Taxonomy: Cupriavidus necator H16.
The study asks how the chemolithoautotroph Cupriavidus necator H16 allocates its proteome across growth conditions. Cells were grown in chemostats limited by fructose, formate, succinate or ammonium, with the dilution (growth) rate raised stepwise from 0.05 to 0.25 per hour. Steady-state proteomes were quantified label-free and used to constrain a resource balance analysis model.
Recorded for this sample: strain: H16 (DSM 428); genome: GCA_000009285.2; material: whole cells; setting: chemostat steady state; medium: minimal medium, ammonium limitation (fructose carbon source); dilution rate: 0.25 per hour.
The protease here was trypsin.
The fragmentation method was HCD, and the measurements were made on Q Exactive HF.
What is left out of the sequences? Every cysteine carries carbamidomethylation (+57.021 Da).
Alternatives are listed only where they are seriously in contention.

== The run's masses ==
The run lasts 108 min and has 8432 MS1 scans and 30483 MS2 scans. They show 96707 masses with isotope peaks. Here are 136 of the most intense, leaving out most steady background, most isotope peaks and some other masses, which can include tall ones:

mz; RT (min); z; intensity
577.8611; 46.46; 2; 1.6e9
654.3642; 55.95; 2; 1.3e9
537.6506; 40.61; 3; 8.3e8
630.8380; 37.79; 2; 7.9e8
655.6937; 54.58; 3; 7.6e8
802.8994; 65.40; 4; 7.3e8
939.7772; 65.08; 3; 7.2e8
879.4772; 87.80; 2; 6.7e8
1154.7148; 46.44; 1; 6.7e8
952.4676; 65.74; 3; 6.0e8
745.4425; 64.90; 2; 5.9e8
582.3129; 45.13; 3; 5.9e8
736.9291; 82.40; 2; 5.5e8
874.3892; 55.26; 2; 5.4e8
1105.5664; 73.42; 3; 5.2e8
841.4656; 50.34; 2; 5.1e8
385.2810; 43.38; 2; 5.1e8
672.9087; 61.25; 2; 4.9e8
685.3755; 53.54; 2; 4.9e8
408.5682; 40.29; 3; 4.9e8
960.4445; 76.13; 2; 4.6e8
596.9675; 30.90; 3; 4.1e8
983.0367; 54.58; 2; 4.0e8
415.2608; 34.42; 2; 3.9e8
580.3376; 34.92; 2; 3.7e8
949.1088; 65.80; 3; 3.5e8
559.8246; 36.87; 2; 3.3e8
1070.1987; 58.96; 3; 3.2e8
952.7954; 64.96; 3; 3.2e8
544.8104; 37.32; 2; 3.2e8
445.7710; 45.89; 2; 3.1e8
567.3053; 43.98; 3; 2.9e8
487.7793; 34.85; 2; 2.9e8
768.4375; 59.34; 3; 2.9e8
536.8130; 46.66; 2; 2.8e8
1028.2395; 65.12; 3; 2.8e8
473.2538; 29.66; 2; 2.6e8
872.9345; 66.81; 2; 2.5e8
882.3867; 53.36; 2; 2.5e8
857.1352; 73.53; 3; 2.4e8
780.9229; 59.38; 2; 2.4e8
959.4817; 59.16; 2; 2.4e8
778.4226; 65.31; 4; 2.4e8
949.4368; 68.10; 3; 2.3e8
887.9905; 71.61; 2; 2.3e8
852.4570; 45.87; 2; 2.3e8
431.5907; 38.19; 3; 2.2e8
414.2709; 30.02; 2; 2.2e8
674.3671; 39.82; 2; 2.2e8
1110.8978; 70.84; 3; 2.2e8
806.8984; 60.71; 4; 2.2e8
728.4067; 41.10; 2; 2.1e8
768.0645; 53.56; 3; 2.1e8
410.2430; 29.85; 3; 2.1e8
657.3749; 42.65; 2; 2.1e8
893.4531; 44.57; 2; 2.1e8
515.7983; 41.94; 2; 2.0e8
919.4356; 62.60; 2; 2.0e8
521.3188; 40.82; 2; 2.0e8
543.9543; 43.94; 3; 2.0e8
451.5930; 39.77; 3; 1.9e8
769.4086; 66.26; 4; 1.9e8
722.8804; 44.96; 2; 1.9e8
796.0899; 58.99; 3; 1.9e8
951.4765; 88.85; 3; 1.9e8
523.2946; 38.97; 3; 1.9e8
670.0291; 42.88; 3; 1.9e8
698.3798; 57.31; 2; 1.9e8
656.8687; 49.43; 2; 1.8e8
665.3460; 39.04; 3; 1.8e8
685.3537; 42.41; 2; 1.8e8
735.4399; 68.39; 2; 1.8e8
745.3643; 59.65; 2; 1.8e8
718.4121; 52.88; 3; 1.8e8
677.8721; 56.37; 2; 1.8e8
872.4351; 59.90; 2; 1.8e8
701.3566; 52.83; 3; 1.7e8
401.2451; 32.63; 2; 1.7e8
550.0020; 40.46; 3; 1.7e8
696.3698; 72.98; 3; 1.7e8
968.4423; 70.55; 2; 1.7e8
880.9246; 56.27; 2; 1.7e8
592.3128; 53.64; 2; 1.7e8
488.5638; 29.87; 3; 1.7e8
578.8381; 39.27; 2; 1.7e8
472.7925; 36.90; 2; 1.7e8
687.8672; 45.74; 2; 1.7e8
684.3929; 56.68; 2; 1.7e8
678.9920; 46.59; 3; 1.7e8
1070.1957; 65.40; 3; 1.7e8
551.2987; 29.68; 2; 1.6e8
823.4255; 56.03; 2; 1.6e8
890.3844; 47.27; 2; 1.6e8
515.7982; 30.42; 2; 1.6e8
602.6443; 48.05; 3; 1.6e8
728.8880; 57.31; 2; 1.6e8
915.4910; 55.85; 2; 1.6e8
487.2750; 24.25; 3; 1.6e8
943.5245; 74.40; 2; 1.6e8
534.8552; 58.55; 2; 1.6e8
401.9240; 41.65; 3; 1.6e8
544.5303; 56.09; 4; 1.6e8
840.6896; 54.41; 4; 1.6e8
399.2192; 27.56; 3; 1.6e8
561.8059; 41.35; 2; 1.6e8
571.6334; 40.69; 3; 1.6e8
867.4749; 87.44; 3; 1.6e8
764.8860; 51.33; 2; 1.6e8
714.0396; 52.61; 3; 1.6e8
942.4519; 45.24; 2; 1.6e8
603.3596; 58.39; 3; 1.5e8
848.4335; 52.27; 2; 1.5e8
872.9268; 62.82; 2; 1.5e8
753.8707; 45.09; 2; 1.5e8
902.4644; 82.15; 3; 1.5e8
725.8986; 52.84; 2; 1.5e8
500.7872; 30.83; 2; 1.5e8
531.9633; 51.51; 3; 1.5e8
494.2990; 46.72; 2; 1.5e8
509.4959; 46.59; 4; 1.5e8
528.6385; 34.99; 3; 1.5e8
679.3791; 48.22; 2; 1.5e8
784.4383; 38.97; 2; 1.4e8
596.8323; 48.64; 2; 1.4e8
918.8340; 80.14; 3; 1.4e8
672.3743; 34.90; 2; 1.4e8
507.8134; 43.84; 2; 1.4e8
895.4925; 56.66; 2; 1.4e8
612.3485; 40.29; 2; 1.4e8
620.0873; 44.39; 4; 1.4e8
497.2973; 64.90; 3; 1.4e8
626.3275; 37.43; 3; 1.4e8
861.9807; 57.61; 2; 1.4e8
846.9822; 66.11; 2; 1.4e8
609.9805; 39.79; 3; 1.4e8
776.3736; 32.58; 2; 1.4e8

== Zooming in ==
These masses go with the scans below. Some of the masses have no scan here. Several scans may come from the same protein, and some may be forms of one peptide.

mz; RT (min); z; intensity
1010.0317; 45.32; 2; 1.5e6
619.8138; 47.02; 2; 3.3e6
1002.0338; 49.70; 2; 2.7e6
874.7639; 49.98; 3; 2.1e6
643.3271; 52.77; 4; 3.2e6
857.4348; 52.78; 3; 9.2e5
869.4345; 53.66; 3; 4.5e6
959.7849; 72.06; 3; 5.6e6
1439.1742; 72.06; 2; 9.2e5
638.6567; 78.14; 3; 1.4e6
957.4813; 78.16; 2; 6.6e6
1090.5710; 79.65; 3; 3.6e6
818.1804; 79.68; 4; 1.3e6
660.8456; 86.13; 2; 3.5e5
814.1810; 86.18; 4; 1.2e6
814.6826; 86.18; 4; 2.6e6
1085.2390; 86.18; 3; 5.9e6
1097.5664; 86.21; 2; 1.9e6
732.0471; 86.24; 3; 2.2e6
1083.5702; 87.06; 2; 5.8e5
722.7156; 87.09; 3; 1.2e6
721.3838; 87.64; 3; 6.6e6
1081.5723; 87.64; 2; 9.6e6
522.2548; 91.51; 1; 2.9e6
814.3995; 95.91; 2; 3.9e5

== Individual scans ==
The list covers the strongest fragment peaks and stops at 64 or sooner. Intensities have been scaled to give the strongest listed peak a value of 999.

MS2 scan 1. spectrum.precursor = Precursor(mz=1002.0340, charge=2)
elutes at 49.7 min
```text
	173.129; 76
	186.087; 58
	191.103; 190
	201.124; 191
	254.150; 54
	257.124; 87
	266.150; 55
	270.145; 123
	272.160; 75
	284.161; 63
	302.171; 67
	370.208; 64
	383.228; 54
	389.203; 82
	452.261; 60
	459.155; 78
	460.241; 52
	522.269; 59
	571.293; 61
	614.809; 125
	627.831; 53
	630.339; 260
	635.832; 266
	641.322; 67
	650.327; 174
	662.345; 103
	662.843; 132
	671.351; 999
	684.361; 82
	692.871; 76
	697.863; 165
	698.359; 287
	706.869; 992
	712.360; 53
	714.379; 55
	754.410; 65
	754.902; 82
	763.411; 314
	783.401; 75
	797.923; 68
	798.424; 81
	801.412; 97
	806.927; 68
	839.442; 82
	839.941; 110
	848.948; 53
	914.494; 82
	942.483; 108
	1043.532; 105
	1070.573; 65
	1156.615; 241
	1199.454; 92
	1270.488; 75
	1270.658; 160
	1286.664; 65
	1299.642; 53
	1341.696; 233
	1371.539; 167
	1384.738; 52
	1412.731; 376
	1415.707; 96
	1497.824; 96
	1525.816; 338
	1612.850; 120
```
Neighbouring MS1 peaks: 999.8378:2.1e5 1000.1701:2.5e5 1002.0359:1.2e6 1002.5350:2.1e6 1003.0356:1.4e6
Assignments: 191.10 = y2 +TA; 201.12 = b2 +LS; 272.16 = b3 +A; 630.34 = b6 +AMR; 942.48 = b9 +PSQ; 1043.53 = b10 +T; 522.27 = b10++; 1156.62 = b11 +L; 1270.66 = b12 +N; 635.83 = b12++; 1341.70 = b13 +A; 671.35 = b13++; 1412.73 = b14 +A; 706.87 = b14++; 1525.82 = b15 +L; 763.41 = b15++; 1612.85 = b16 +S; 806.93 = b16++; 460.24 = y5-H2O; 254.15 = b3-H2O; 662.35 = b13-H2O++; 662.84 = b13-NH3++; 697.86 = b14-H2O++; 698.36 = b14-NH3++; 754.41 = b15-H2O++; 754.90 = b15-NH3++; 797.92 = b16-H2O++; 173.13 = a2; 914.49 = a9; 1384.74 = a14; 1497.82 = a15; 186.09 = int NA; 257.12 = int NAA; 284.16 = int LST-H2O; 302.17 = int LST; 370.21 = int LNAA; 389.20 = int STVT; 641.32 = int PSQTLN; 798.42 = b16-H2O++ 13C
Possible peptides:
  LSAAMRPSQTLNAALSTVTA 99%

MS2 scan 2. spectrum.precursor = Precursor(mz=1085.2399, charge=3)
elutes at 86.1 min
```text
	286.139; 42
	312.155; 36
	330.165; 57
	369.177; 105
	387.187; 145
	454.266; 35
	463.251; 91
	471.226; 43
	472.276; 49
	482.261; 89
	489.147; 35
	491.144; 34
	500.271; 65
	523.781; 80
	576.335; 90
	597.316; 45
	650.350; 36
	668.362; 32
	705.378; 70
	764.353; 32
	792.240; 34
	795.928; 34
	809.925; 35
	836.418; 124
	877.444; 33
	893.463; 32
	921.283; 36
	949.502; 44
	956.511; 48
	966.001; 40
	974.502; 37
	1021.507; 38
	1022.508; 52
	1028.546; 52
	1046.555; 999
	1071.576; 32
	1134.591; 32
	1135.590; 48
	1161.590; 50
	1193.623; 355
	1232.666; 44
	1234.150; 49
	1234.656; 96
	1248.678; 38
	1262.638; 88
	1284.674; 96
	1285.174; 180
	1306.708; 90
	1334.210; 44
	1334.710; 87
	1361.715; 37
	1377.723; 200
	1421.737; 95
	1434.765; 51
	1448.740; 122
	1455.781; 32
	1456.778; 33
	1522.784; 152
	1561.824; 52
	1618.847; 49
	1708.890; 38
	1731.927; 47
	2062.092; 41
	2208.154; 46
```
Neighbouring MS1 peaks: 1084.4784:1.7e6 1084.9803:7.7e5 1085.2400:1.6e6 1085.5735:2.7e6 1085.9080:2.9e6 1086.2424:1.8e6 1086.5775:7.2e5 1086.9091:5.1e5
Assignments: 463.25 = y5; 576.34 = y6 +L; 705.38 = y7 +E; 836.42 = y8 +M; 949.50 = y9 +I; 1046.56 = y10 +P; 523.78 = y10++; 1193.62 = y11 +F; 597.32 = y11++; 1306.71 = y12 +L; 1421.74 = y13 +D; 1522.78 = y14 +T; 1234.15 = y22++; 1284.67 = y23++ +T; 1334.21 = y24++ +V; 1377.72 = y25++ +S; 286.14 = b3 +GLD; 387.19 = b4 +T; 500.27 = b5 +I; 1071.58 = b11; 1455.78 = b14 +LRD; 1618.85 = b15 +Y; 809.93 = b15++; 1731.93 = b16 +L; 974.50 = b18++ +TD; 2208.15 = b20 +LF; 1028.55 = y10-H2O; 369.18 = b4-H2O; 482.26 = b5-H2O; 668.36 = b7-H2O; 472.28 = a5; 312.16 = int LDT-H2O; 330.17 = int LDT; 471.23 = int PIME; 1234.66 = y22++ 13C; 1285.17 = y23++ 13C; 1334.71 = y24++ 13C; 1456.78 = b14 13C
Possible peptides:
  GLDTISVTGNILRDYLTDLFPIMELGTSAK 99%

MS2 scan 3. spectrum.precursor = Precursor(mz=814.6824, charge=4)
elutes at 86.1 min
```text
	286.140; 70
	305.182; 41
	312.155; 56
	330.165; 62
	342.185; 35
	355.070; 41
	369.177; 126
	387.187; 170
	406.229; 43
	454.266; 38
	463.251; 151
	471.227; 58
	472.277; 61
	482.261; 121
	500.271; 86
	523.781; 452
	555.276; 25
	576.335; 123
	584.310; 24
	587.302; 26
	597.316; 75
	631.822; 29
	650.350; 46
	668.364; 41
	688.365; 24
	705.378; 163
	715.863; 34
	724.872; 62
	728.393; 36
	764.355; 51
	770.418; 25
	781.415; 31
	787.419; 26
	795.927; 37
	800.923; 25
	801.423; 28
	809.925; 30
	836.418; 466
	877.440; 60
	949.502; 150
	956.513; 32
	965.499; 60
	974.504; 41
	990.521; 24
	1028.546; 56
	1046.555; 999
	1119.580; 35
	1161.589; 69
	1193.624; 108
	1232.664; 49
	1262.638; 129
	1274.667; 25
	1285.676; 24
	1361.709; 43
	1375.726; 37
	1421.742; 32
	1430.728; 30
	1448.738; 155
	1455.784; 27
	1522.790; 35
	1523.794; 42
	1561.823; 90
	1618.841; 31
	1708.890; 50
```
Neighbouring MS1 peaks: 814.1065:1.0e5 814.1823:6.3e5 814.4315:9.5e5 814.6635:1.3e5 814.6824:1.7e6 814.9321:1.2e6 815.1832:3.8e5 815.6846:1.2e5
Assignments: 305.18 = y3 +SAK; 406.23 = y4 +T; 463.25 = y5 +G; 576.34 = y6 +L; 705.38 = y7 +E; 836.42 = y8 +M; 949.50 = y9 +I; 1046.56 = y10 +P; 523.78 = y10++; 1193.62 = y11 +F; 597.32 = y11++; 1421.74 = y13 +DL; 1522.79 = y14 +T; 956.51 = y26+++; 1028.55 = y28+++ +DT; 286.14 = b3 +GLD; 387.19 = b4 +T; 500.27 = b5 +I; 587.30 = b6 +S; 787.42 = b8 +VT; 1455.78 = b14; 728.39 = b14++; 1618.84 = b15 +Y; 809.93 = b15++; 974.50 = b18++ +LTD; 369.18 = b4-H2O; 482.26 = b5-H2O; 668.36 = b7-H2O; 800.92 = b15-H2O++; 965.50 = b18-H2O++; 472.28 = a5; 312.16 = int LDT-H2O; 330.17 = int LDT; 342.19 = int PIM; 471.23 = int PIME; 584.31 = int PIMEL; 801.42 = b15-H2O++ 13C; 1523.79 = y14 13C
Possible peptides:
  GLDTISVTGNILRDYLTDLFPIMELGTSAK via the M+2 peak 99%

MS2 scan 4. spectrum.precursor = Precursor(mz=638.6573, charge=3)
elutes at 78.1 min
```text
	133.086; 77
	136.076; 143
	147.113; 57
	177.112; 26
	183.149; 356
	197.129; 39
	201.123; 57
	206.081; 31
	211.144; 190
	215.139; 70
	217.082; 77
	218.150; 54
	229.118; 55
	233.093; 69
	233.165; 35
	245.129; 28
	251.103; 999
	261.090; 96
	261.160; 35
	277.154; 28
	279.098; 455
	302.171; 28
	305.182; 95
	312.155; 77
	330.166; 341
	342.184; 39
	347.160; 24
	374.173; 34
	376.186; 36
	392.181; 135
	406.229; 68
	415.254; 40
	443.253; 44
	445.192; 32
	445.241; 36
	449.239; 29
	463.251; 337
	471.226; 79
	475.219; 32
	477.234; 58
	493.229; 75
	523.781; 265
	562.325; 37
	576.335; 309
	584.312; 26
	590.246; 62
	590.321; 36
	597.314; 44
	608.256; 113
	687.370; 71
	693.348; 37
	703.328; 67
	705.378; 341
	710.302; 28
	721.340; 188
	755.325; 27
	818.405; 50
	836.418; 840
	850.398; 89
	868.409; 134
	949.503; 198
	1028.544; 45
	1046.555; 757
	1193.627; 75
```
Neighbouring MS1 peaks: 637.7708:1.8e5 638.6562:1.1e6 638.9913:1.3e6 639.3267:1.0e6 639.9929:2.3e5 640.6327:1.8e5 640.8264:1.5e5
Relative to scan 2, the neutral mass is about 1339.75 Da lighter. Shared peaks include scan 2's y6, y7, y8, y9, y10, y10++, y11 and y11++. Moved by the same mass: scan 2's b15 to 279.10 (b2 here), b16 to 392.18 (b3 here), b20 to 868.41 (b7 here).
Assignments: 147.11 = y1 +K; 218.15 = y2 +A; 305.18 = y3 +S; 406.23 = y4 +T; 463.25 = y5 +G; 576.34 = y6 +L; 705.38 = y7 +E; 836.42 = y8 +M; 949.50 = y9 +I; 1046.56 = y10 +P; 523.78 = y10++; 1193.63 = y11 +F; 597.31 = y11++; 279.10 = b2 +DY; 392.18 = b3 +L; 493.23 = b4 +T; 608.26 = b5 +D; 721.34 = b6 +L; 868.41 = b7 +F; 201.12 = y2-NH3; 445.24 = y5-H2O; 687.37 = y7-H2O; 818.41 = y8-H2O; 1028.54 = y10-H2O; 261.09 = b2-H2O; 374.17 = b3-H2O; 475.22 = b4-H2O; 590.25 = b5-H2O; 703.33 = b6-H2O; 850.40 = b7-H2O; 251.10 = a2; 693.35 = a6; 183.15 = int PI-CO; 197.13 = int LT-H2O; 211.14 = int PI; 215.14 = int LT; 217.08 = int TD; 229.12 = int DL; 233.17 = int LF-CO; 245.13 = int FP; 261.16 = int LF; 277.15 = int YL; 312.16 = int LTD-H2O; 330.17 = int LTD; 342.18 = int PIM; 376.19 = int DLF; 443.25 = int LTDL; 471.23 = int PIME; 477.23 = int TDLF; 584.31 = int PIMEL; 136.08 = Y immonium
Possible peptides:
  DYLTDLFPIMELGTSAK 99%

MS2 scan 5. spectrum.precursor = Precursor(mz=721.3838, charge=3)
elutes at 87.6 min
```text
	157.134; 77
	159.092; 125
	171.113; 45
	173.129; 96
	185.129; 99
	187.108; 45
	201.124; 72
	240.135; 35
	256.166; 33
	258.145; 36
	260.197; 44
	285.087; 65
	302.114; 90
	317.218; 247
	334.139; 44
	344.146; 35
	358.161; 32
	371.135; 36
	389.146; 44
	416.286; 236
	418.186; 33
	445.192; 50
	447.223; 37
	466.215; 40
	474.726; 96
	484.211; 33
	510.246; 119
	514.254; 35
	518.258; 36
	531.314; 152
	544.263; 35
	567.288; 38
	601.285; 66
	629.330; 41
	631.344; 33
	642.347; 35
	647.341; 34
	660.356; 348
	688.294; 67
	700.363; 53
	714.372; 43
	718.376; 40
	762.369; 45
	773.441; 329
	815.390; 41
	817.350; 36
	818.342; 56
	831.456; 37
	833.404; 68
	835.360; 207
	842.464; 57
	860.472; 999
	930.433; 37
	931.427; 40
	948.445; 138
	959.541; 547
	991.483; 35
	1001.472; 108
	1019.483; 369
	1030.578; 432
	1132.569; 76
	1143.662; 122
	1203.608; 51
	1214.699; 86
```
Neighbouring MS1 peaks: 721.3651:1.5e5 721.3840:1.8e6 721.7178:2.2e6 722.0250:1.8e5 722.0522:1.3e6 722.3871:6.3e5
Assignments: 260.20 = y2 +IK; 317.22 = y3 +G; 416.29 = y4 +V; 531.31 = y5 +D; 660.36 = y6 +E; 773.44 = y7 +L; 860.47 = y8 +S; 959.54 = y9 +V; 1030.58 = y10 +A; 1143.66 = y11 +L; 1214.70 = y12 +A; 302.11 = b2 +WD; 389.15 = b3 +S; 688.29 = b6 +LGE; 835.36 = b7 +F; 948.45 = b8 +L; 1019.48 = b9 +A; 1132.57 = b10 +L; 1203.61 = b11 +A; 642.35 = y6-H2O; 842.46 = y8-H2O; 371.14 = b3-H2O; 817.35 = b7-H2O; 930.43 = b8-H2O; 1001.47 = b9-H2O; 991.48 = a9; 157.13 = int LA-CO; 171.11 = int LG; 173.13 = int SL-CO; 185.13 = int LA; 187.11 = int VS; 201.12 = int SL; 240.14 = int SLG-H2O; 256.17 = int ALA; 258.15 = int SLG; 334.14 = int GEF; 344.15 = int EDV; 358.16 = int LED; 445.19 = int SLED; 447.22 = int LGEF; 159.09 = W immonium
Possible peptides:
  WDSLGEFLALAVSLEDVGIK 99%

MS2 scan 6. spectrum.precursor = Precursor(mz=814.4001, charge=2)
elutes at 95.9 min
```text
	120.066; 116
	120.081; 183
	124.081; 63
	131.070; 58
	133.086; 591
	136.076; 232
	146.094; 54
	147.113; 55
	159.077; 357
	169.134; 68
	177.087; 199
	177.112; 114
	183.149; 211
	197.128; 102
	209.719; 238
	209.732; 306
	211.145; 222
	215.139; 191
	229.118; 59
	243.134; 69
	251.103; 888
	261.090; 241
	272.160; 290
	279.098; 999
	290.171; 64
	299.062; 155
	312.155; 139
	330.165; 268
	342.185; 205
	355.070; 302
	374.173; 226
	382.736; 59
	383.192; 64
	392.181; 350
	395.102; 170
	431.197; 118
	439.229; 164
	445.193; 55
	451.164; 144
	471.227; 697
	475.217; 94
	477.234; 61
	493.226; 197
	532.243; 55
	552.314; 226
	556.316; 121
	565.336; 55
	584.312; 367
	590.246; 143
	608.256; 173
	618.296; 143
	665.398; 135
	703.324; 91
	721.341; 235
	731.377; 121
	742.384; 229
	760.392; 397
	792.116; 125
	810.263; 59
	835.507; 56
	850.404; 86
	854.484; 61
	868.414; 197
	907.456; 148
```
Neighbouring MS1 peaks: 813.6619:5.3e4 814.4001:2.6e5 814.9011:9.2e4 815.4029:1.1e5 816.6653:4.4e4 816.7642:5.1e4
Against scan 4, the neutral mass is about 286.16 Da lighter. The peaks in common include that scan's b2, b3, b4, b5, b6 and b7. Shifted by that mass: scan 4's y4 to 120.07 (y1 here), y5 to 177.09 (y2 here), y6 to 290.17 (y3 here), y10 to 760.39 (y7 here), y11 to 907.46 (y8 here).
Assignments: 120.07 = y1 +T; 177.09 = y2 +G; 290.17 = y3 +L; 760.39 = y7; 907.46 = y8 +F; 279.10 = b2 +DY; 392.18 = b3 +L; 493.23 = b4 +T; 608.26 = b5 +D; 721.34 = b6 +L; 868.41 = b7 +F; 159.08 = y2-H2O; 272.16 = y3-H2O; 532.24 = y5-H2O; 742.38 = y7-H2O; 261.09 = b2-H2O; 374.17 = b3-H2O; 475.22 = b4-H2O; 590.25 = b5-H2O; 703.32 = b6-H2O; 850.40 = b7-H2O; 251.10 = a2; 183.15 = int PI-CO; 197.13 = int LT-H2O; 211.15 = int PI; 215.14 = int LT; 229.12 = int DL; 243.13 = int EL; 312.16 = int LTD-H2O; 330.17 = int LTD; 342.19 = int PIM; 431.20 = int MELG; 471.23 = int PIME; 477.23 = int TDLF; 584.31 = int PIMEL; 120.08 = F immonium; 136.08 = Y immonium
Possible peptides:
  DYLTDLFPIMELGT 99%

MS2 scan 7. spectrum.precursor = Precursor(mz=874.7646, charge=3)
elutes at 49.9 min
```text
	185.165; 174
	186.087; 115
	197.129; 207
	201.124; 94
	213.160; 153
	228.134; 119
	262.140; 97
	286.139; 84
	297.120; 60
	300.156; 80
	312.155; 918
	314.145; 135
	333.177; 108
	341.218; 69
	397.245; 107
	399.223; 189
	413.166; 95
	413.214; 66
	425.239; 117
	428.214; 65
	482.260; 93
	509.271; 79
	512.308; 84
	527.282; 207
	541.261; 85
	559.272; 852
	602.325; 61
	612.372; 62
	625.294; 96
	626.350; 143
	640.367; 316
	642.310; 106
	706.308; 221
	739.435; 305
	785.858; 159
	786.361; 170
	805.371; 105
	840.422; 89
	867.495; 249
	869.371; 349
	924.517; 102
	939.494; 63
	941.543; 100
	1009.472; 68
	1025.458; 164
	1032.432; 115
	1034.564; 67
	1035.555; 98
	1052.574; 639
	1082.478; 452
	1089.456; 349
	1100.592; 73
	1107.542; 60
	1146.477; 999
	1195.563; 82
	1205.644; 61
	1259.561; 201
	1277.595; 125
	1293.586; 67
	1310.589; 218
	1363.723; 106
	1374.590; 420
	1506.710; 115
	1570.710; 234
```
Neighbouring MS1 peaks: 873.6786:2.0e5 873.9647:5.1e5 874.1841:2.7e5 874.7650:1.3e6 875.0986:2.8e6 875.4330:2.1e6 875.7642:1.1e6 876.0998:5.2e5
Assignments: 262.14 = y2 +DK; 333.18 = y3 +A; 559.27 = y5 +PE; 706.31 = y6 +M[+15.9949]; 869.37 = y7 +Y; 1032.43 = y8 +Y; 1089.46 = y9 +G; 1146.48 = y10 +G; 1259.56 = y11 +I; 1374.59 = y12 +D; 1570.71 = y14 +PV; 785.86 = y14++; 213.16 = b2 +IV; 399.22 = b4 +GE; 512.31 = b5 +L; 640.37 = b7 +GA; 739.44 = b8 +V; 867.50 = b9 +Q; 924.52 = b10 +G; 1052.57 = b11 +Q; 1363.72 = b14 +PVD; 541.26 = y5-H2O; 642.31 = y6-CH4SO; 805.37 = y7-CH4SO; 1025.46 = y9-CH4SO; 1082.48 = y10-CH4SO; 1195.56 = y11-CH4SO; 1310.59 = y12-CH4SO; 1506.71 = y14-CH4SO; 1034.56 = b11-H2O; 1035.56 = b11-NH3; 185.17 = a2; 612.37 = a7; 186.09 = int QG; 197.13 = int PV; 228.13 = int VQ; 286.14 = int VGE; 300.16 = int GEL; 312.16 = int PVD; 314.15 = int QGQ; 341.22 = int LGAV; 413.17 = int PEAD; 413.21 = int VQGQ; 425.24 = int PVDI; 482.26 = int PVDIG; 786.36 = y14++ 13C
Possible peptides:
  IVGELGAVQGQPVDIGGYYM[+15.9949]PEADK 99%

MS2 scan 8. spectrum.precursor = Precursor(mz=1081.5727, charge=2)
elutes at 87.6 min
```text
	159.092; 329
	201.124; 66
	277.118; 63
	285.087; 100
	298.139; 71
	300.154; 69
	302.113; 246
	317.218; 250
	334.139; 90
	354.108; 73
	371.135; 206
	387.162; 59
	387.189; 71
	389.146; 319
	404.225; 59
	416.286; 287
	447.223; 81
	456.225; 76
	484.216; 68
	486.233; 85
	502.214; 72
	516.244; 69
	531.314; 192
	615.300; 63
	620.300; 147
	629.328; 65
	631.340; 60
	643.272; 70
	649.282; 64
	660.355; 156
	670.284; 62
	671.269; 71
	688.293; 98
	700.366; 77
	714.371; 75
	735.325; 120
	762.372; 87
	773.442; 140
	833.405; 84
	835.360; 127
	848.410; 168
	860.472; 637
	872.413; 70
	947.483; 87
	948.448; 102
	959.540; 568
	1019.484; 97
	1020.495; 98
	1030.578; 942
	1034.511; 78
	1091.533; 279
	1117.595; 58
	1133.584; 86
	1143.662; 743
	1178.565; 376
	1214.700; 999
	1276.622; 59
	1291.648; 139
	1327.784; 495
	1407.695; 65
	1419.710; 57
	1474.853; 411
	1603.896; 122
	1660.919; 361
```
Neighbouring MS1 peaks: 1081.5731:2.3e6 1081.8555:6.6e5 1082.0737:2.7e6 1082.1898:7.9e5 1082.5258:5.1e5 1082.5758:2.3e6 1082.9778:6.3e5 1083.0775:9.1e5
The same neutral mass as scan 5, in a different charge state and at about the same time. The peaks in common include that scan's y5, y6, y7, y8, y9, y10, y11 and y12.
Assignments: 317.22 = y3 +GIK; 416.29 = y4 +V; 531.31 = y5 +D; 660.36 = y6 +E; 773.44 = y7 +L; 860.47 = y8 +S; 959.54 = y9 +V; 1030.58 = y10 +A; 1143.66 = y11 +L; 1214.70 = y12 +A; 1327.78 = y13 +L; 1474.85 = y14 +F; 1603.90 = y15 +E; 1660.92 = y16 +G; 302.11 = b2 +WD; 389.15 = b3 +S; 688.29 = b6 +LGE; 835.36 = b7 +F; 948.45 = b8 +L; 1019.48 = b9 +A; 371.14 = b3-H2O; 484.22 = b4-H2O; 670.28 = b6-H2O; 201.12 = int SL; 277.12 = int EF; 300.15 = int LGE; 334.14 = int GEF; 387.19 = int SLGE; 447.22 = int LGEF; 159.09 = W immonium; 1020.50 = b9 13C
Possible peptides:
  WDSLGEFLALAVSLEDVGIK 99%

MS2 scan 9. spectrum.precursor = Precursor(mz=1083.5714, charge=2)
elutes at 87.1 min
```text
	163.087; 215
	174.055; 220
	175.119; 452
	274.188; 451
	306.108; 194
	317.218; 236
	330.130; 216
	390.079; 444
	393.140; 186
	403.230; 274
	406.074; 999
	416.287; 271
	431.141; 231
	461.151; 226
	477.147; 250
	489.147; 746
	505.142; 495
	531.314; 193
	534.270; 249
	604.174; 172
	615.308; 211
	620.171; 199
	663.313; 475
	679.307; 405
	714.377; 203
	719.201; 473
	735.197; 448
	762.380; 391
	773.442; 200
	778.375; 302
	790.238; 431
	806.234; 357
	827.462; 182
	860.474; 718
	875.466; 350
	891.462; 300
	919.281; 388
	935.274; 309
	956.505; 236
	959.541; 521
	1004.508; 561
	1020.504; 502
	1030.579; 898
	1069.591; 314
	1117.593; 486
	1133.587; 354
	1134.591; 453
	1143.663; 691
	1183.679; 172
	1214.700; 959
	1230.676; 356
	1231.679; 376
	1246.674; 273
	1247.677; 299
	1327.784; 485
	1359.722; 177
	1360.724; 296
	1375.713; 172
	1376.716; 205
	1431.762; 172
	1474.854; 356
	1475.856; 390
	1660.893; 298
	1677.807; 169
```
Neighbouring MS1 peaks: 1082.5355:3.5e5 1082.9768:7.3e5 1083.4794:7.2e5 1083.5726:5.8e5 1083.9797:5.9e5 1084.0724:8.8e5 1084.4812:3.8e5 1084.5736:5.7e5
Compared with scan 8, the neutral mass is about 4.00 Da heavier. Recurring here: that scan's y7, y8, y9, y10, y11, y12, y13 and y14. Moved by the same mass: scan 8's b2 to 306.11, b3 to 393.14.
Assignments: 317.22 = y3 +GIK; 416.29 = y4 +V; 531.31 = y5 +D; 773.44 = y7 +LE; 860.47 = y8 +S; 959.54 = y9 +V; 1030.58 = y10 +A; 1143.66 = y11 +L; 1214.70 = y12 +A; 1327.78 = y13 +L; 1474.85 = y14 +F; 306.11 = b2 +W[+3.9949]D; 393.14 = b3 +S; 163.09 = a1; 1475.86 = y14 13C
Possible peptides:
  W[+3.9949]DSLGEFLALAVSLEDVGIK 90%

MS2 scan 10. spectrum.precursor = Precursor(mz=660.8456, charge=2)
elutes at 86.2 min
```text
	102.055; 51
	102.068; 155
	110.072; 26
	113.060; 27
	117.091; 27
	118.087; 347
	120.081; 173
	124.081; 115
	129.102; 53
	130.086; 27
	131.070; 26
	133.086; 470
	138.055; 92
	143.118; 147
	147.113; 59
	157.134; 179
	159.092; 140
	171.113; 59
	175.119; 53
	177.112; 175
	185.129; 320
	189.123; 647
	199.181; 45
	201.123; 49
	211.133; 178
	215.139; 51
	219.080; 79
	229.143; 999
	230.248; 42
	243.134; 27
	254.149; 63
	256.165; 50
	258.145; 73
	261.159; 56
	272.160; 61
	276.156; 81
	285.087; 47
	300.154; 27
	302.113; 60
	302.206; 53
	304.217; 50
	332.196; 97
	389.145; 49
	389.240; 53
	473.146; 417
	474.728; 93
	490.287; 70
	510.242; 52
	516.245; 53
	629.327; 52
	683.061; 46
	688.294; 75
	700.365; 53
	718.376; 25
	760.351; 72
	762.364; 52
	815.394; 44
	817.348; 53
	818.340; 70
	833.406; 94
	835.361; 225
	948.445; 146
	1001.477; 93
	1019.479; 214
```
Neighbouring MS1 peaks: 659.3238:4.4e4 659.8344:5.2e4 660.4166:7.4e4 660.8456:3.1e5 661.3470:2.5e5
Compared with scan 5, this peptide measures about 841.45 Da lighter. Shared peaks include scan 5's b2, b3, b6, b7, b8 and b9. Shifted by that mass: scan 5's y9 to 118.09 (y1 here), y10 to 189.12 (y2 here), y11 to 302.21 (y3 here).
Assignments: 118.09 = y1 +V; 189.12 = y2 +A; 302.21 = y3 +L; 302.11 = b2 +WD; 389.15 = b3 +S; 688.29 = b6 +LGE; 835.36 = b7 +F; 948.45 = b8 +L; 1019.48 = b9 +A; 171.11 = y2-H2O; 817.35 = b7-H2O; 1001.48 = b9-H2O; 256.17 = int ALA; 258.15 = int SLG; 300.15 = int LGE; 332.20 = int FLA; 102.06 = E immonium; 120.08 = F immonium; 159.09 = W immonium
Possible peptides:
  WDSLGEFLALAV 99%

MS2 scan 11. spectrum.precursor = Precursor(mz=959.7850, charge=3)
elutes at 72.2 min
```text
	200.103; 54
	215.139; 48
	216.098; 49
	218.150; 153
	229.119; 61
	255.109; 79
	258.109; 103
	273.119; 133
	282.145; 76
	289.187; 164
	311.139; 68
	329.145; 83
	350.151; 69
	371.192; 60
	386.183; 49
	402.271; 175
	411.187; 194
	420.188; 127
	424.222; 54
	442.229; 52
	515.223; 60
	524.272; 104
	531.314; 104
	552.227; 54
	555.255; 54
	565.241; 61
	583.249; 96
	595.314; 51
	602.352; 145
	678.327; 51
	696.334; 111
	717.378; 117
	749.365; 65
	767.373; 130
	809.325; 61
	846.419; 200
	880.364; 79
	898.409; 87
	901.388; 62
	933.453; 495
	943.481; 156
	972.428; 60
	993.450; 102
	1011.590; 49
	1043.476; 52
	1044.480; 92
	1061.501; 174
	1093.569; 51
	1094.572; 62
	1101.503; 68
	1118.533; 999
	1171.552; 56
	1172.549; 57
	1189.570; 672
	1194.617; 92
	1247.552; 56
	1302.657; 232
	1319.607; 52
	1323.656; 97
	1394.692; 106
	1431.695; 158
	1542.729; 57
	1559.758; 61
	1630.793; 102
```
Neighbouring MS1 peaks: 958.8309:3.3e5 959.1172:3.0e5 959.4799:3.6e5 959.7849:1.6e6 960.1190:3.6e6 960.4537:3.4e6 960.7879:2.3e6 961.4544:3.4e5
Assignments: 218.15 = y2 +AK; 289.19 = y3 +A; 402.27 = y4 +L; 531.31 = y5 +E; 602.35 = y6 +A; 717.38 = y7 +D; 846.42 = y8 +E; 933.45 = y9 +S; 1118.53 = y11 +GQ; 1189.57 = y12 +A; 1302.66 = y13 +L; 1431.70 = y14 +E; 1559.76 = y15 +Q; 1630.79 = y16 +A; 273.12 = b3 +GSQ; 420.19 = b4 +F; 583.25 = b5 +Y; 696.33 = b6 +L; 767.37 = b7 +A; 898.41 = b8 +M; 1247.55 = b10 +YW; 1044.48 = y10-NH3; 1101.50 = y11-NH3; 1171.55 = y12-H2O; 1172.55 = y12-NH3; 1542.73 = y15-NH3; 255.11 = b3-H2O; 565.24 = b5-H2O; 678.33 = b6-H2O; 749.37 = b7-H2O; 555.26 = a5; 200.10 = int AQ; 216.10 = int SQ; 258.11 = int QE; 311.14 = int FY; 329.15 = int AQE; 350.15 = int YW; 371.19 = int QEL; 386.18 = int WAQ; 424.22 = int FYL; 442.23 = int AQEL; 515.22 = int WAQE; 552.23 = int AMYW
Possible peptides:
  GSQFYLAMYWAQELAGQSEDAELAAK 99%

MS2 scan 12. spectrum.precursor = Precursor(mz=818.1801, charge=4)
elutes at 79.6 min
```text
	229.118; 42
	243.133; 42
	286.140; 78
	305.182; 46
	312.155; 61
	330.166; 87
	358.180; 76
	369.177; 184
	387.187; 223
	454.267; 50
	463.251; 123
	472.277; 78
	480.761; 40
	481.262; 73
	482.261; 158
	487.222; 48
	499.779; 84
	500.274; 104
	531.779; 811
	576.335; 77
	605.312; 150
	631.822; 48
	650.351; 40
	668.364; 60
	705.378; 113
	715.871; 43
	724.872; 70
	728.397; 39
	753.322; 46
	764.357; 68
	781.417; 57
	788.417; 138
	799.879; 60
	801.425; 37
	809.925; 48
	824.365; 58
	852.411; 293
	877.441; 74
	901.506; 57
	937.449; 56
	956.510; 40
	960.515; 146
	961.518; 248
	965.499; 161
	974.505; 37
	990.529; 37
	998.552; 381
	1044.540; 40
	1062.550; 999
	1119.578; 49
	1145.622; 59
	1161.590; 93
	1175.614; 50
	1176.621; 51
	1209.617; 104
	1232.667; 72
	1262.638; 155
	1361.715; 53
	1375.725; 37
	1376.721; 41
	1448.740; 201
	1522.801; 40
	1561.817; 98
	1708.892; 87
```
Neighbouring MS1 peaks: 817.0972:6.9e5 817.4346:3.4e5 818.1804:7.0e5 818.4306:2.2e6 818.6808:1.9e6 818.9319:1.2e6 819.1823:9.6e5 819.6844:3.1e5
Relative to scan 2, this peptide measures about 15.99 Da heavier. The peaks in common include scan 2's b3, b4, b5, b15++, b18++, y5, y6 and y7. Shifted by that mass, divided by the ion's charge: that scan's y8 to 852.41, y9 to 965.50, y10 to 1062.55, y10++ to 531.78, y11 to 1209.62.
Assignments: 305.18 = y3 +SAK; 463.25 = y5 +GT; 576.34 = y6 +L; 705.38 = y7 +E; 852.41 = y8 +M[+15.9949]; 965.50 = y9 +I; 1062.55 = y10 +P; 531.78 = y10++; 1209.62 = y11 +F; 605.31 = y11++; 286.14 = b3 +GLD; 387.19 = b4 +T; 500.27 = b5 +I; 728.40 = b14++; 809.93 = b15++ +Y; 974.51 = b18++ +LTD; 788.42 = y8-CH4SO; 998.55 = y10-CH4SO; 1044.54 = y10-H2O; 499.78 = y10-CH4SO++; 1145.62 = y11-CH4SO; 1376.72 = y25-H2O++; 369.18 = b4-H2O; 482.26 = b5-H2O; 668.36 = b7-H2O; 472.28 = a5; 229.12 = int LD; 243.13 = int EL; 312.16 = int LDT-H2O; 330.17 = int LDT; 358.18 = int PIM[+15.9949]; 487.22 = int PIM[+15.9949]E
Possible peptides:
  GLDTISVTGNILRDYLTDLFPIM[+15.9949]ELGTSAK 90%

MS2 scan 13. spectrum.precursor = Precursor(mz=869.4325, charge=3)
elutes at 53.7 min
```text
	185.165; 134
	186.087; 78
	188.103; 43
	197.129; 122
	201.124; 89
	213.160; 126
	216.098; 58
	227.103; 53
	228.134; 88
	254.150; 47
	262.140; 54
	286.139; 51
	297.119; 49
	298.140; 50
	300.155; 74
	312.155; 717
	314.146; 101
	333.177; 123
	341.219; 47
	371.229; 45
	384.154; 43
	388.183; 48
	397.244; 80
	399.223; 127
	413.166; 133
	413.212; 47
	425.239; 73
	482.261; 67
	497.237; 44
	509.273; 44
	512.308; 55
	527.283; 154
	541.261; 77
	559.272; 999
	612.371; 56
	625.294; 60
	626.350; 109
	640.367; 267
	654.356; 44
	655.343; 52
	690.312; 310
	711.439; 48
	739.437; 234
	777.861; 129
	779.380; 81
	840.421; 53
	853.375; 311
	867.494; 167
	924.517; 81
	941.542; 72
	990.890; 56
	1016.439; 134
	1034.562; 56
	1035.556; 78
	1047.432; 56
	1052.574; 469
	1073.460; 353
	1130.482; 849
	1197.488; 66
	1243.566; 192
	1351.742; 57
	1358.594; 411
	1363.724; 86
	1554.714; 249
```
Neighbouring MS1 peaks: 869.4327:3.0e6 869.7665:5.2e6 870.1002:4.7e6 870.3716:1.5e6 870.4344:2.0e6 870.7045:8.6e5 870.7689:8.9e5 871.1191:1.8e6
Compared with scan 7, the neutral mass is about 16.00 Da lighter. The peaks in common include that scan's b8, b9, b10, b11, b14, y2, y3 and y5. Moved by the same mass: scan 7's y6 to 690.31, y7 to 853.38, y8 to 1016.44, y9 to 1073.46, y10 to 1130.48.
Assignments: 262.14 = y2 +DK; 333.18 = y3 +A; 559.27 = y5 +PE; 690.31 = y6 +M; 853.38 = y7 +Y; 1016.44 = y8 +Y; 1073.46 = y9 +G; 1130.48 = y10 +G; 1243.57 = y11 +I; 1358.59 = y12 +D; 1554.71 = y14 +PV; 777.86 = y14++; 213.16 = b2 +IV; 399.22 = b4 +GE; 512.31 = b5 +L; 640.37 = b7 +GA; 739.44 = b8 +V; 867.49 = b9 +Q; 924.52 = b10 +G; 1052.57 = b11 +Q; 1363.72 = b14 +PVD; 541.26 = y5-H2O; 1034.56 = b11-H2O; 1035.56 = b11-NH3; 185.17 = a2; 371.23 = a4; 612.37 = a7; 711.44 = a8; 186.09 = int QG; 197.13 = int PV; 227.10 = int PE; 228.13 = int VQ; 286.14 = int VGE; 298.14 = int PEA; 300.16 = int GEL; 312.16 = int PVD; 314.15 = int QGQ; 341.22 = int LGAV; 384.15 = int GYY; 413.17 = int PEAD; 413.21 = int VQGQ; 425.24 = int PVDI; 482.26 = int PVDIG
Possible peptides:
  IVGELGAVQGQPVDIGGYYMPEADK 99%

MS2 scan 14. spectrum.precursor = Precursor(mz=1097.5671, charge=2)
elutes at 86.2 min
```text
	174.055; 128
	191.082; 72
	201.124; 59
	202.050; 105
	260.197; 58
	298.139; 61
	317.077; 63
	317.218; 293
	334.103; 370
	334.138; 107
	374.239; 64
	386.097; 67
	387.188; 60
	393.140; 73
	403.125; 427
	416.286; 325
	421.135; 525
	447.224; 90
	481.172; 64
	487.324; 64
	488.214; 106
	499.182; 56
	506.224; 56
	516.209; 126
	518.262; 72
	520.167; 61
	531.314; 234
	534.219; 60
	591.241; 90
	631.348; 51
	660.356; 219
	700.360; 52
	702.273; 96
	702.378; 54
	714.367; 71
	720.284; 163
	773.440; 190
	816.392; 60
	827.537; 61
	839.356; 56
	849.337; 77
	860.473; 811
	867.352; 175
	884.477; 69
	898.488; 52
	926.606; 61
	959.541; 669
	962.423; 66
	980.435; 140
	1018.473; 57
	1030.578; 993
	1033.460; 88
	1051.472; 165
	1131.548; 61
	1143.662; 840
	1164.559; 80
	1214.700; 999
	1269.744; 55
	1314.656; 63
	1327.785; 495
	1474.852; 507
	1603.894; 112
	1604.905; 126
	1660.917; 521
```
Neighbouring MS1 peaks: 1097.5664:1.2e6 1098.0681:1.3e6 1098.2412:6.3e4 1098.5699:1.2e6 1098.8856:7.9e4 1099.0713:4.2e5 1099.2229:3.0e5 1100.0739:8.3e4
Relative to scan 8, the neutral mass is about 31.99 Da heavier. Shared peaks include scan 8's y9, y10, y11, y12, y13, y14, y15 and y16. Shifted by that mass: scan 8's b2 to 334.10, b3 to 421.14, b6 to 720.28, b7 to 867.35, b8 to 980.44.
Assignments: 260.20 = y2 +IK; 317.22 = y3 +G; 416.29 = y4 +V; 531.31 = y5 +D; 660.36 = y6 +E; 773.44 = y7 +L; 860.47 = y8 +S; 959.54 = y9 +V; 1030.58 = y10 +A; 1143.66 = y11 +L; 1214.70 = y12 +A; 1327.79 = y13 +L; 1474.85 = y14 +F; 1603.89 = y15 +E; 1660.92 = y16 +G; 334.10 = b2 +W[+31.9898]D; 421.14 = b3 +S; 534.22 = b4 +L; 591.24 = b5 +G; 720.28 = b6 +E; 867.35 = b7 +F; 980.44 = b8 +L; 1051.47 = b9 +A; 1164.56 = b10 +L; 403.13 = b3-H2O; 516.21 = b4-H2O; 702.27 = b6-H2O; 849.34 = b7-H2O; 962.42 = b8-H2O; 1033.46 = b9-H2O; 191.08 = a1; 393.14 = a3; 506.22 = a4; 839.36 = a7; 201.12 = int SL; 334.14 = int GEF; 387.19 = int SLGE; 447.22 = int LGEF; 1604.91 = y15 13C
Possible peptides:
  W[+31.9898]DSLGEFLALAVSLEDVGIK 90%

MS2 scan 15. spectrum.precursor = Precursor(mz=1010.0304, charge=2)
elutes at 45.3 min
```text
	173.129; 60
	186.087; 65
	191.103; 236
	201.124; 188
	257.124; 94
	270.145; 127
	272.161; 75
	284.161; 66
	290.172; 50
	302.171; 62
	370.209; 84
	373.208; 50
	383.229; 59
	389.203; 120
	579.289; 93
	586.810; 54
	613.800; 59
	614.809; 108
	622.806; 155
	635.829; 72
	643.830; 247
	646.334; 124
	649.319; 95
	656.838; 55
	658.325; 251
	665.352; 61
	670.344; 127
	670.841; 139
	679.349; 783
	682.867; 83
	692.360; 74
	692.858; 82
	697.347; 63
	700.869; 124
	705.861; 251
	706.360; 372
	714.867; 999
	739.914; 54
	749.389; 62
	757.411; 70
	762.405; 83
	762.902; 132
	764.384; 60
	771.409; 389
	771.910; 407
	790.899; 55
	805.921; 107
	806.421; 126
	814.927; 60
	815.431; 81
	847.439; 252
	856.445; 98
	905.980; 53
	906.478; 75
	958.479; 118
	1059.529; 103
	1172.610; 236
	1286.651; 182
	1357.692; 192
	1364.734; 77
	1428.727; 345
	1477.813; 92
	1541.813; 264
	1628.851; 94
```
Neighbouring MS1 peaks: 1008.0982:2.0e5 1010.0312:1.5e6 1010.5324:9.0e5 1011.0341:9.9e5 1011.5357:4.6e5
Relative to scan 1, this peptide measures about 15.99 Da heavier. The peaks in common include that scan's b2, b3 and y2. Shifted by that mass: that scan's b6 to 646.33, b9 to 958.48, b10 to 1059.53, b11 to 1172.61, b12 to 1286.65.
Assignments: 191.10 = y2 +TA; 290.17 = y3 +V; 201.12 = b2 +LS; 272.16 = b3 +A; 646.33 = b6 +AM[+15.9949]R; 958.48 = b9 +PSQ; 1059.53 = b10 +T; 1172.61 = b11 +L; 586.81 = b11++; 1286.65 = b12 +N; 643.83 = b12++; 1357.69 = b13 +A; 679.35 = b13++; 1428.73 = b14 +A; 714.87 = b14++; 1541.81 = b15 +L; 771.41 = b15++; 1628.85 = b16 +S; 814.93 = b16++; 373.21 = y4-H2O; 670.34 = b13-H2O++; 670.84 = b13-NH3++; 1364.73 = b14-CH4SO; 705.86 = b14-H2O++; 706.36 = b14-NH3++; 1477.81 = b15-CH4SO; 762.41 = b15-H2O++; 762.90 = b15-NH3++; 805.92 = b16-H2O++; 856.45 = b17-H2O++; 905.98 = b18-H2O++; 906.48 = b18-NH3++; 173.13 = a2; 186.09 = int NA; 257.12 = int NAA; 284.16 = int LST-H2O; 302.17 = int LST; 370.21 = int LNAA; 389.20 = int STVT; 771.91 = b15++ 13C; 806.42 = b16-H2O++ 13C; 815.43 = b16++ 13C
Possible peptides:
  LSAAM[+15.9949]RPSQTLNAALSTVTA 99%

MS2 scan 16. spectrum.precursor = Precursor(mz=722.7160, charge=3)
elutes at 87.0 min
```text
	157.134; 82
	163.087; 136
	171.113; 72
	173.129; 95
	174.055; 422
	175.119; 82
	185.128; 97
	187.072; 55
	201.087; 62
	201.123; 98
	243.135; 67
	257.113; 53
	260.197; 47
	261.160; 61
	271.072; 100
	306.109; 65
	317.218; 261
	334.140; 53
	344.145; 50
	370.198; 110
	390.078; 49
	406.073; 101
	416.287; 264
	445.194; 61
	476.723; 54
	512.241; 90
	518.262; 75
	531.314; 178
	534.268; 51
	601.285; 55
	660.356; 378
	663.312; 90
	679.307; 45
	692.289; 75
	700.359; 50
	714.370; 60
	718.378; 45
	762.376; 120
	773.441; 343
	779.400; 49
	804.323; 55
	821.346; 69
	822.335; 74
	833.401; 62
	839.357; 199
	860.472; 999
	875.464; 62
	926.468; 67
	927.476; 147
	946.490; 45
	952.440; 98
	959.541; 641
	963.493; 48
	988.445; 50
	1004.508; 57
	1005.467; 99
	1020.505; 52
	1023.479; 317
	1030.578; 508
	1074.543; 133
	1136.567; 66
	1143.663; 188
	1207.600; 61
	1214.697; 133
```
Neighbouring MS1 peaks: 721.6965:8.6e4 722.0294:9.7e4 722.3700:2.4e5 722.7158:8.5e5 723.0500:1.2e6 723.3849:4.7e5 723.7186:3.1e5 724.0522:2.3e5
The same neutral mass as scan 9, in a different charge state and at about the same time. Shared peaks include that scan's y4, y5, y7, y8, y9, y10, y11 and y12.
Assignments: 260.20 = y2 +IK; 317.22 = y3 +G; 416.29 = y4 +V; 531.31 = y5 +D; 660.36 = y6 +E; 773.44 = y7 +L; 860.47 = y8 +S; 959.54 = y9 +V; 1030.58 = y10 +A; 1143.66 = y11 +L; 1214.70 = y12 +A; 306.11 = b2 +W[+3.9949]D; 692.29 = b6; 839.36 = b7 +F; 952.44 = b8 +L; 1023.48 = b9 +A; 1136.57 = b10 +L; 1207.60 = b11 +A; 821.35 = b7-H2O; 1005.47 = b9-H2O; 163.09 = a1; 157.13 = int LA-CO; 171.11 = int LG; 173.13 = int SL-CO; 185.13 = int LA; 187.07 = int GE; 201.12 = int SL; 243.14 = int LE; 261.16 = int FL; 334.14 = int GEF; 344.15 = int EDV; 445.19 = int SLED
Possible peptides:
  W[+3.9949]DSLGEFLALAVSLEDVGIK 90%

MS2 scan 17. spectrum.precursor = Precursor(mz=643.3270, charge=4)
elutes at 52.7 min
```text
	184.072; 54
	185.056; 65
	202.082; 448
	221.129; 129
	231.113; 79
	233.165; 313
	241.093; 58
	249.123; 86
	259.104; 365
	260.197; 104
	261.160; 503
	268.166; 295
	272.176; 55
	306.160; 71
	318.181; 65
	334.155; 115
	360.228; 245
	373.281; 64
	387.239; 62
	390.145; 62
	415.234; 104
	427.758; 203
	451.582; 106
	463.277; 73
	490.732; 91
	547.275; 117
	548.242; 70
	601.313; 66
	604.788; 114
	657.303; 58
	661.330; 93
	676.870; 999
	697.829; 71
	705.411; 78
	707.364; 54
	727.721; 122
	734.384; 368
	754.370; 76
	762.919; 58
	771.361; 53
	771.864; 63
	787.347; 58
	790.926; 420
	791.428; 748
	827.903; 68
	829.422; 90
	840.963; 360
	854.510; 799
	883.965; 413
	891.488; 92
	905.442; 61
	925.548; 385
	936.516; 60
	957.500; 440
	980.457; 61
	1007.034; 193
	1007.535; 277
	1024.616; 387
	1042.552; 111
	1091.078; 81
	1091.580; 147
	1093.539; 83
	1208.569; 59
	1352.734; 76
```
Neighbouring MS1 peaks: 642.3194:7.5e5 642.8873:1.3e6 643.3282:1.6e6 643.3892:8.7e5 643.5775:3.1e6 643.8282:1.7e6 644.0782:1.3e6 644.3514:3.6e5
Assignments: 260.20 = y2 +IK; 373.28 = y3 +L; 936.52 = y8; 1352.73 = y11 +PYR; 676.87 = y11++; 451.58 = y11+++; 734.38 = y12++ +D; 790.93 = y13++ +L; 883.97 = y14++ +W; 957.50 = y15++ +F; 1007.03 = y16++ +V; 1042.55 = y17++ +A; 1091.08 = y18++ +P; 727.72 = y18+++; 202.08 = b2 +NS; 259.10 = b3 +G; 390.15 = b4 +M; 657.30 = b7 +PAV; 184.07 = b2-H2O; 185.06 = b2-NH3; 241.09 = b3-H2O; 787.35 = b8-NH3; 268.17 = int PAV; 306.16 = int FW-CO; 318.18 = int AVF; 334.16 = int FW; 415.23 = int PAVF; 601.31 = int PAVFW; 791.43 = y13++ 13C; 1007.54 = y16++ 13C; 1091.58 = y18++ 13C
Possible peptides:
  NSGMPAVFWLDPYRPHEAELIK 99%
Apparently also in the isolation window: IFVAPIEQVIR (2+, m/z 642.89): 261.16 = b2; 360.23 = b3; 854.51 = y7; 925.55 = y8; 1024.62 = y9

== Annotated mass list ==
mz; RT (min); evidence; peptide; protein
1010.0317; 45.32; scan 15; LSAAM[+15.9949]RPSQTLNAALSTVTA; icd2
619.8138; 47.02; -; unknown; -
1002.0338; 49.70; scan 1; LSAAMRPSQTLNAALSTVTA; icd2
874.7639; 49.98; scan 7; IVGELGAVQGQPVDIGGYYM[+15.9949]PEADK; icd2
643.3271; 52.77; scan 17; NSGMPAVFWLDPYRPHEAELIK; icd2
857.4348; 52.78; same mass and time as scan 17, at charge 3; NSGMPAVFWLDPYRPHEAELIK; icd2
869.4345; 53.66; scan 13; IVGELGAVQGQPVDIGGYYMPEADK; icd2
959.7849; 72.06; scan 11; GSQFYLAMYWAQELAGQSEDAELAAK; icd2
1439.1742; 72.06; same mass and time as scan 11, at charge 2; GSQFYLAMYWAQELAGQSEDAELAAK; icd2
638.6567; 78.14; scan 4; DYLTDLFPIMELGTSAK; icd2
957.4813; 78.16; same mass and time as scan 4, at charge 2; DYLTDLFPIMELGTSAK; icd2
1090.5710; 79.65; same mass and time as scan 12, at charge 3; GLDTISVTGNILRDYLTDLFPIM[+15.9949]ELGTSAK; icd2
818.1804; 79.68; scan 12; GLDTISVTGNILRDYLTDLFPIM[+15.9949]ELGTSAK; icd2
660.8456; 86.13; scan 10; WDSLGEFLALAV; icd2
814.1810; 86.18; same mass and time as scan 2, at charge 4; GLDTISVTGNILRDYLTDLFPIMELGTSAK; icd2
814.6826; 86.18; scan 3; GLDTISVTGNILRDYLTDLFPIMELGTSAK via the M+2 peak; icd2
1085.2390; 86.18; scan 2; GLDTISVTGNILRDYLTDLFPIMELGTSAK; icd2
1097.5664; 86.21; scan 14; W[+31.9898]DSLGEFLALAVSLEDVGIK; icd2
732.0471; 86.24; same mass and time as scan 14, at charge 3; W[+31.9898]DSLGEFLALAVSLEDVGIK; icd2
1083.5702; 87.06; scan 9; W[+3.9949]DSLGEFLALAVSLEDVGIK; icd2
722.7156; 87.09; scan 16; W[+3.9949]DSLGEFLALAVSLEDVGIK; icd2
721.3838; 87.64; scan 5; WDSLGEFLALAVSLEDVGIK; icd2
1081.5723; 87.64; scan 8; WDSLGEFLALAVSLEDVGIK; icd2
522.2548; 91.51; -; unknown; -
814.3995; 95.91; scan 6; DYLTDLFPIMELGT; icd2

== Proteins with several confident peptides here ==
- Scans 1, 2, 3, 4, 5, 6, 7, 8, 9, 10, 11, 12, 13, 14, 15, 16 and 17: 9 peptides of Isocitrate dehydrogenase [NADP] (icd2, Q0JZW1). These scans cover residues 482-503, 538-567, 604-623, 661-686 and 701-745 of its 745 residues.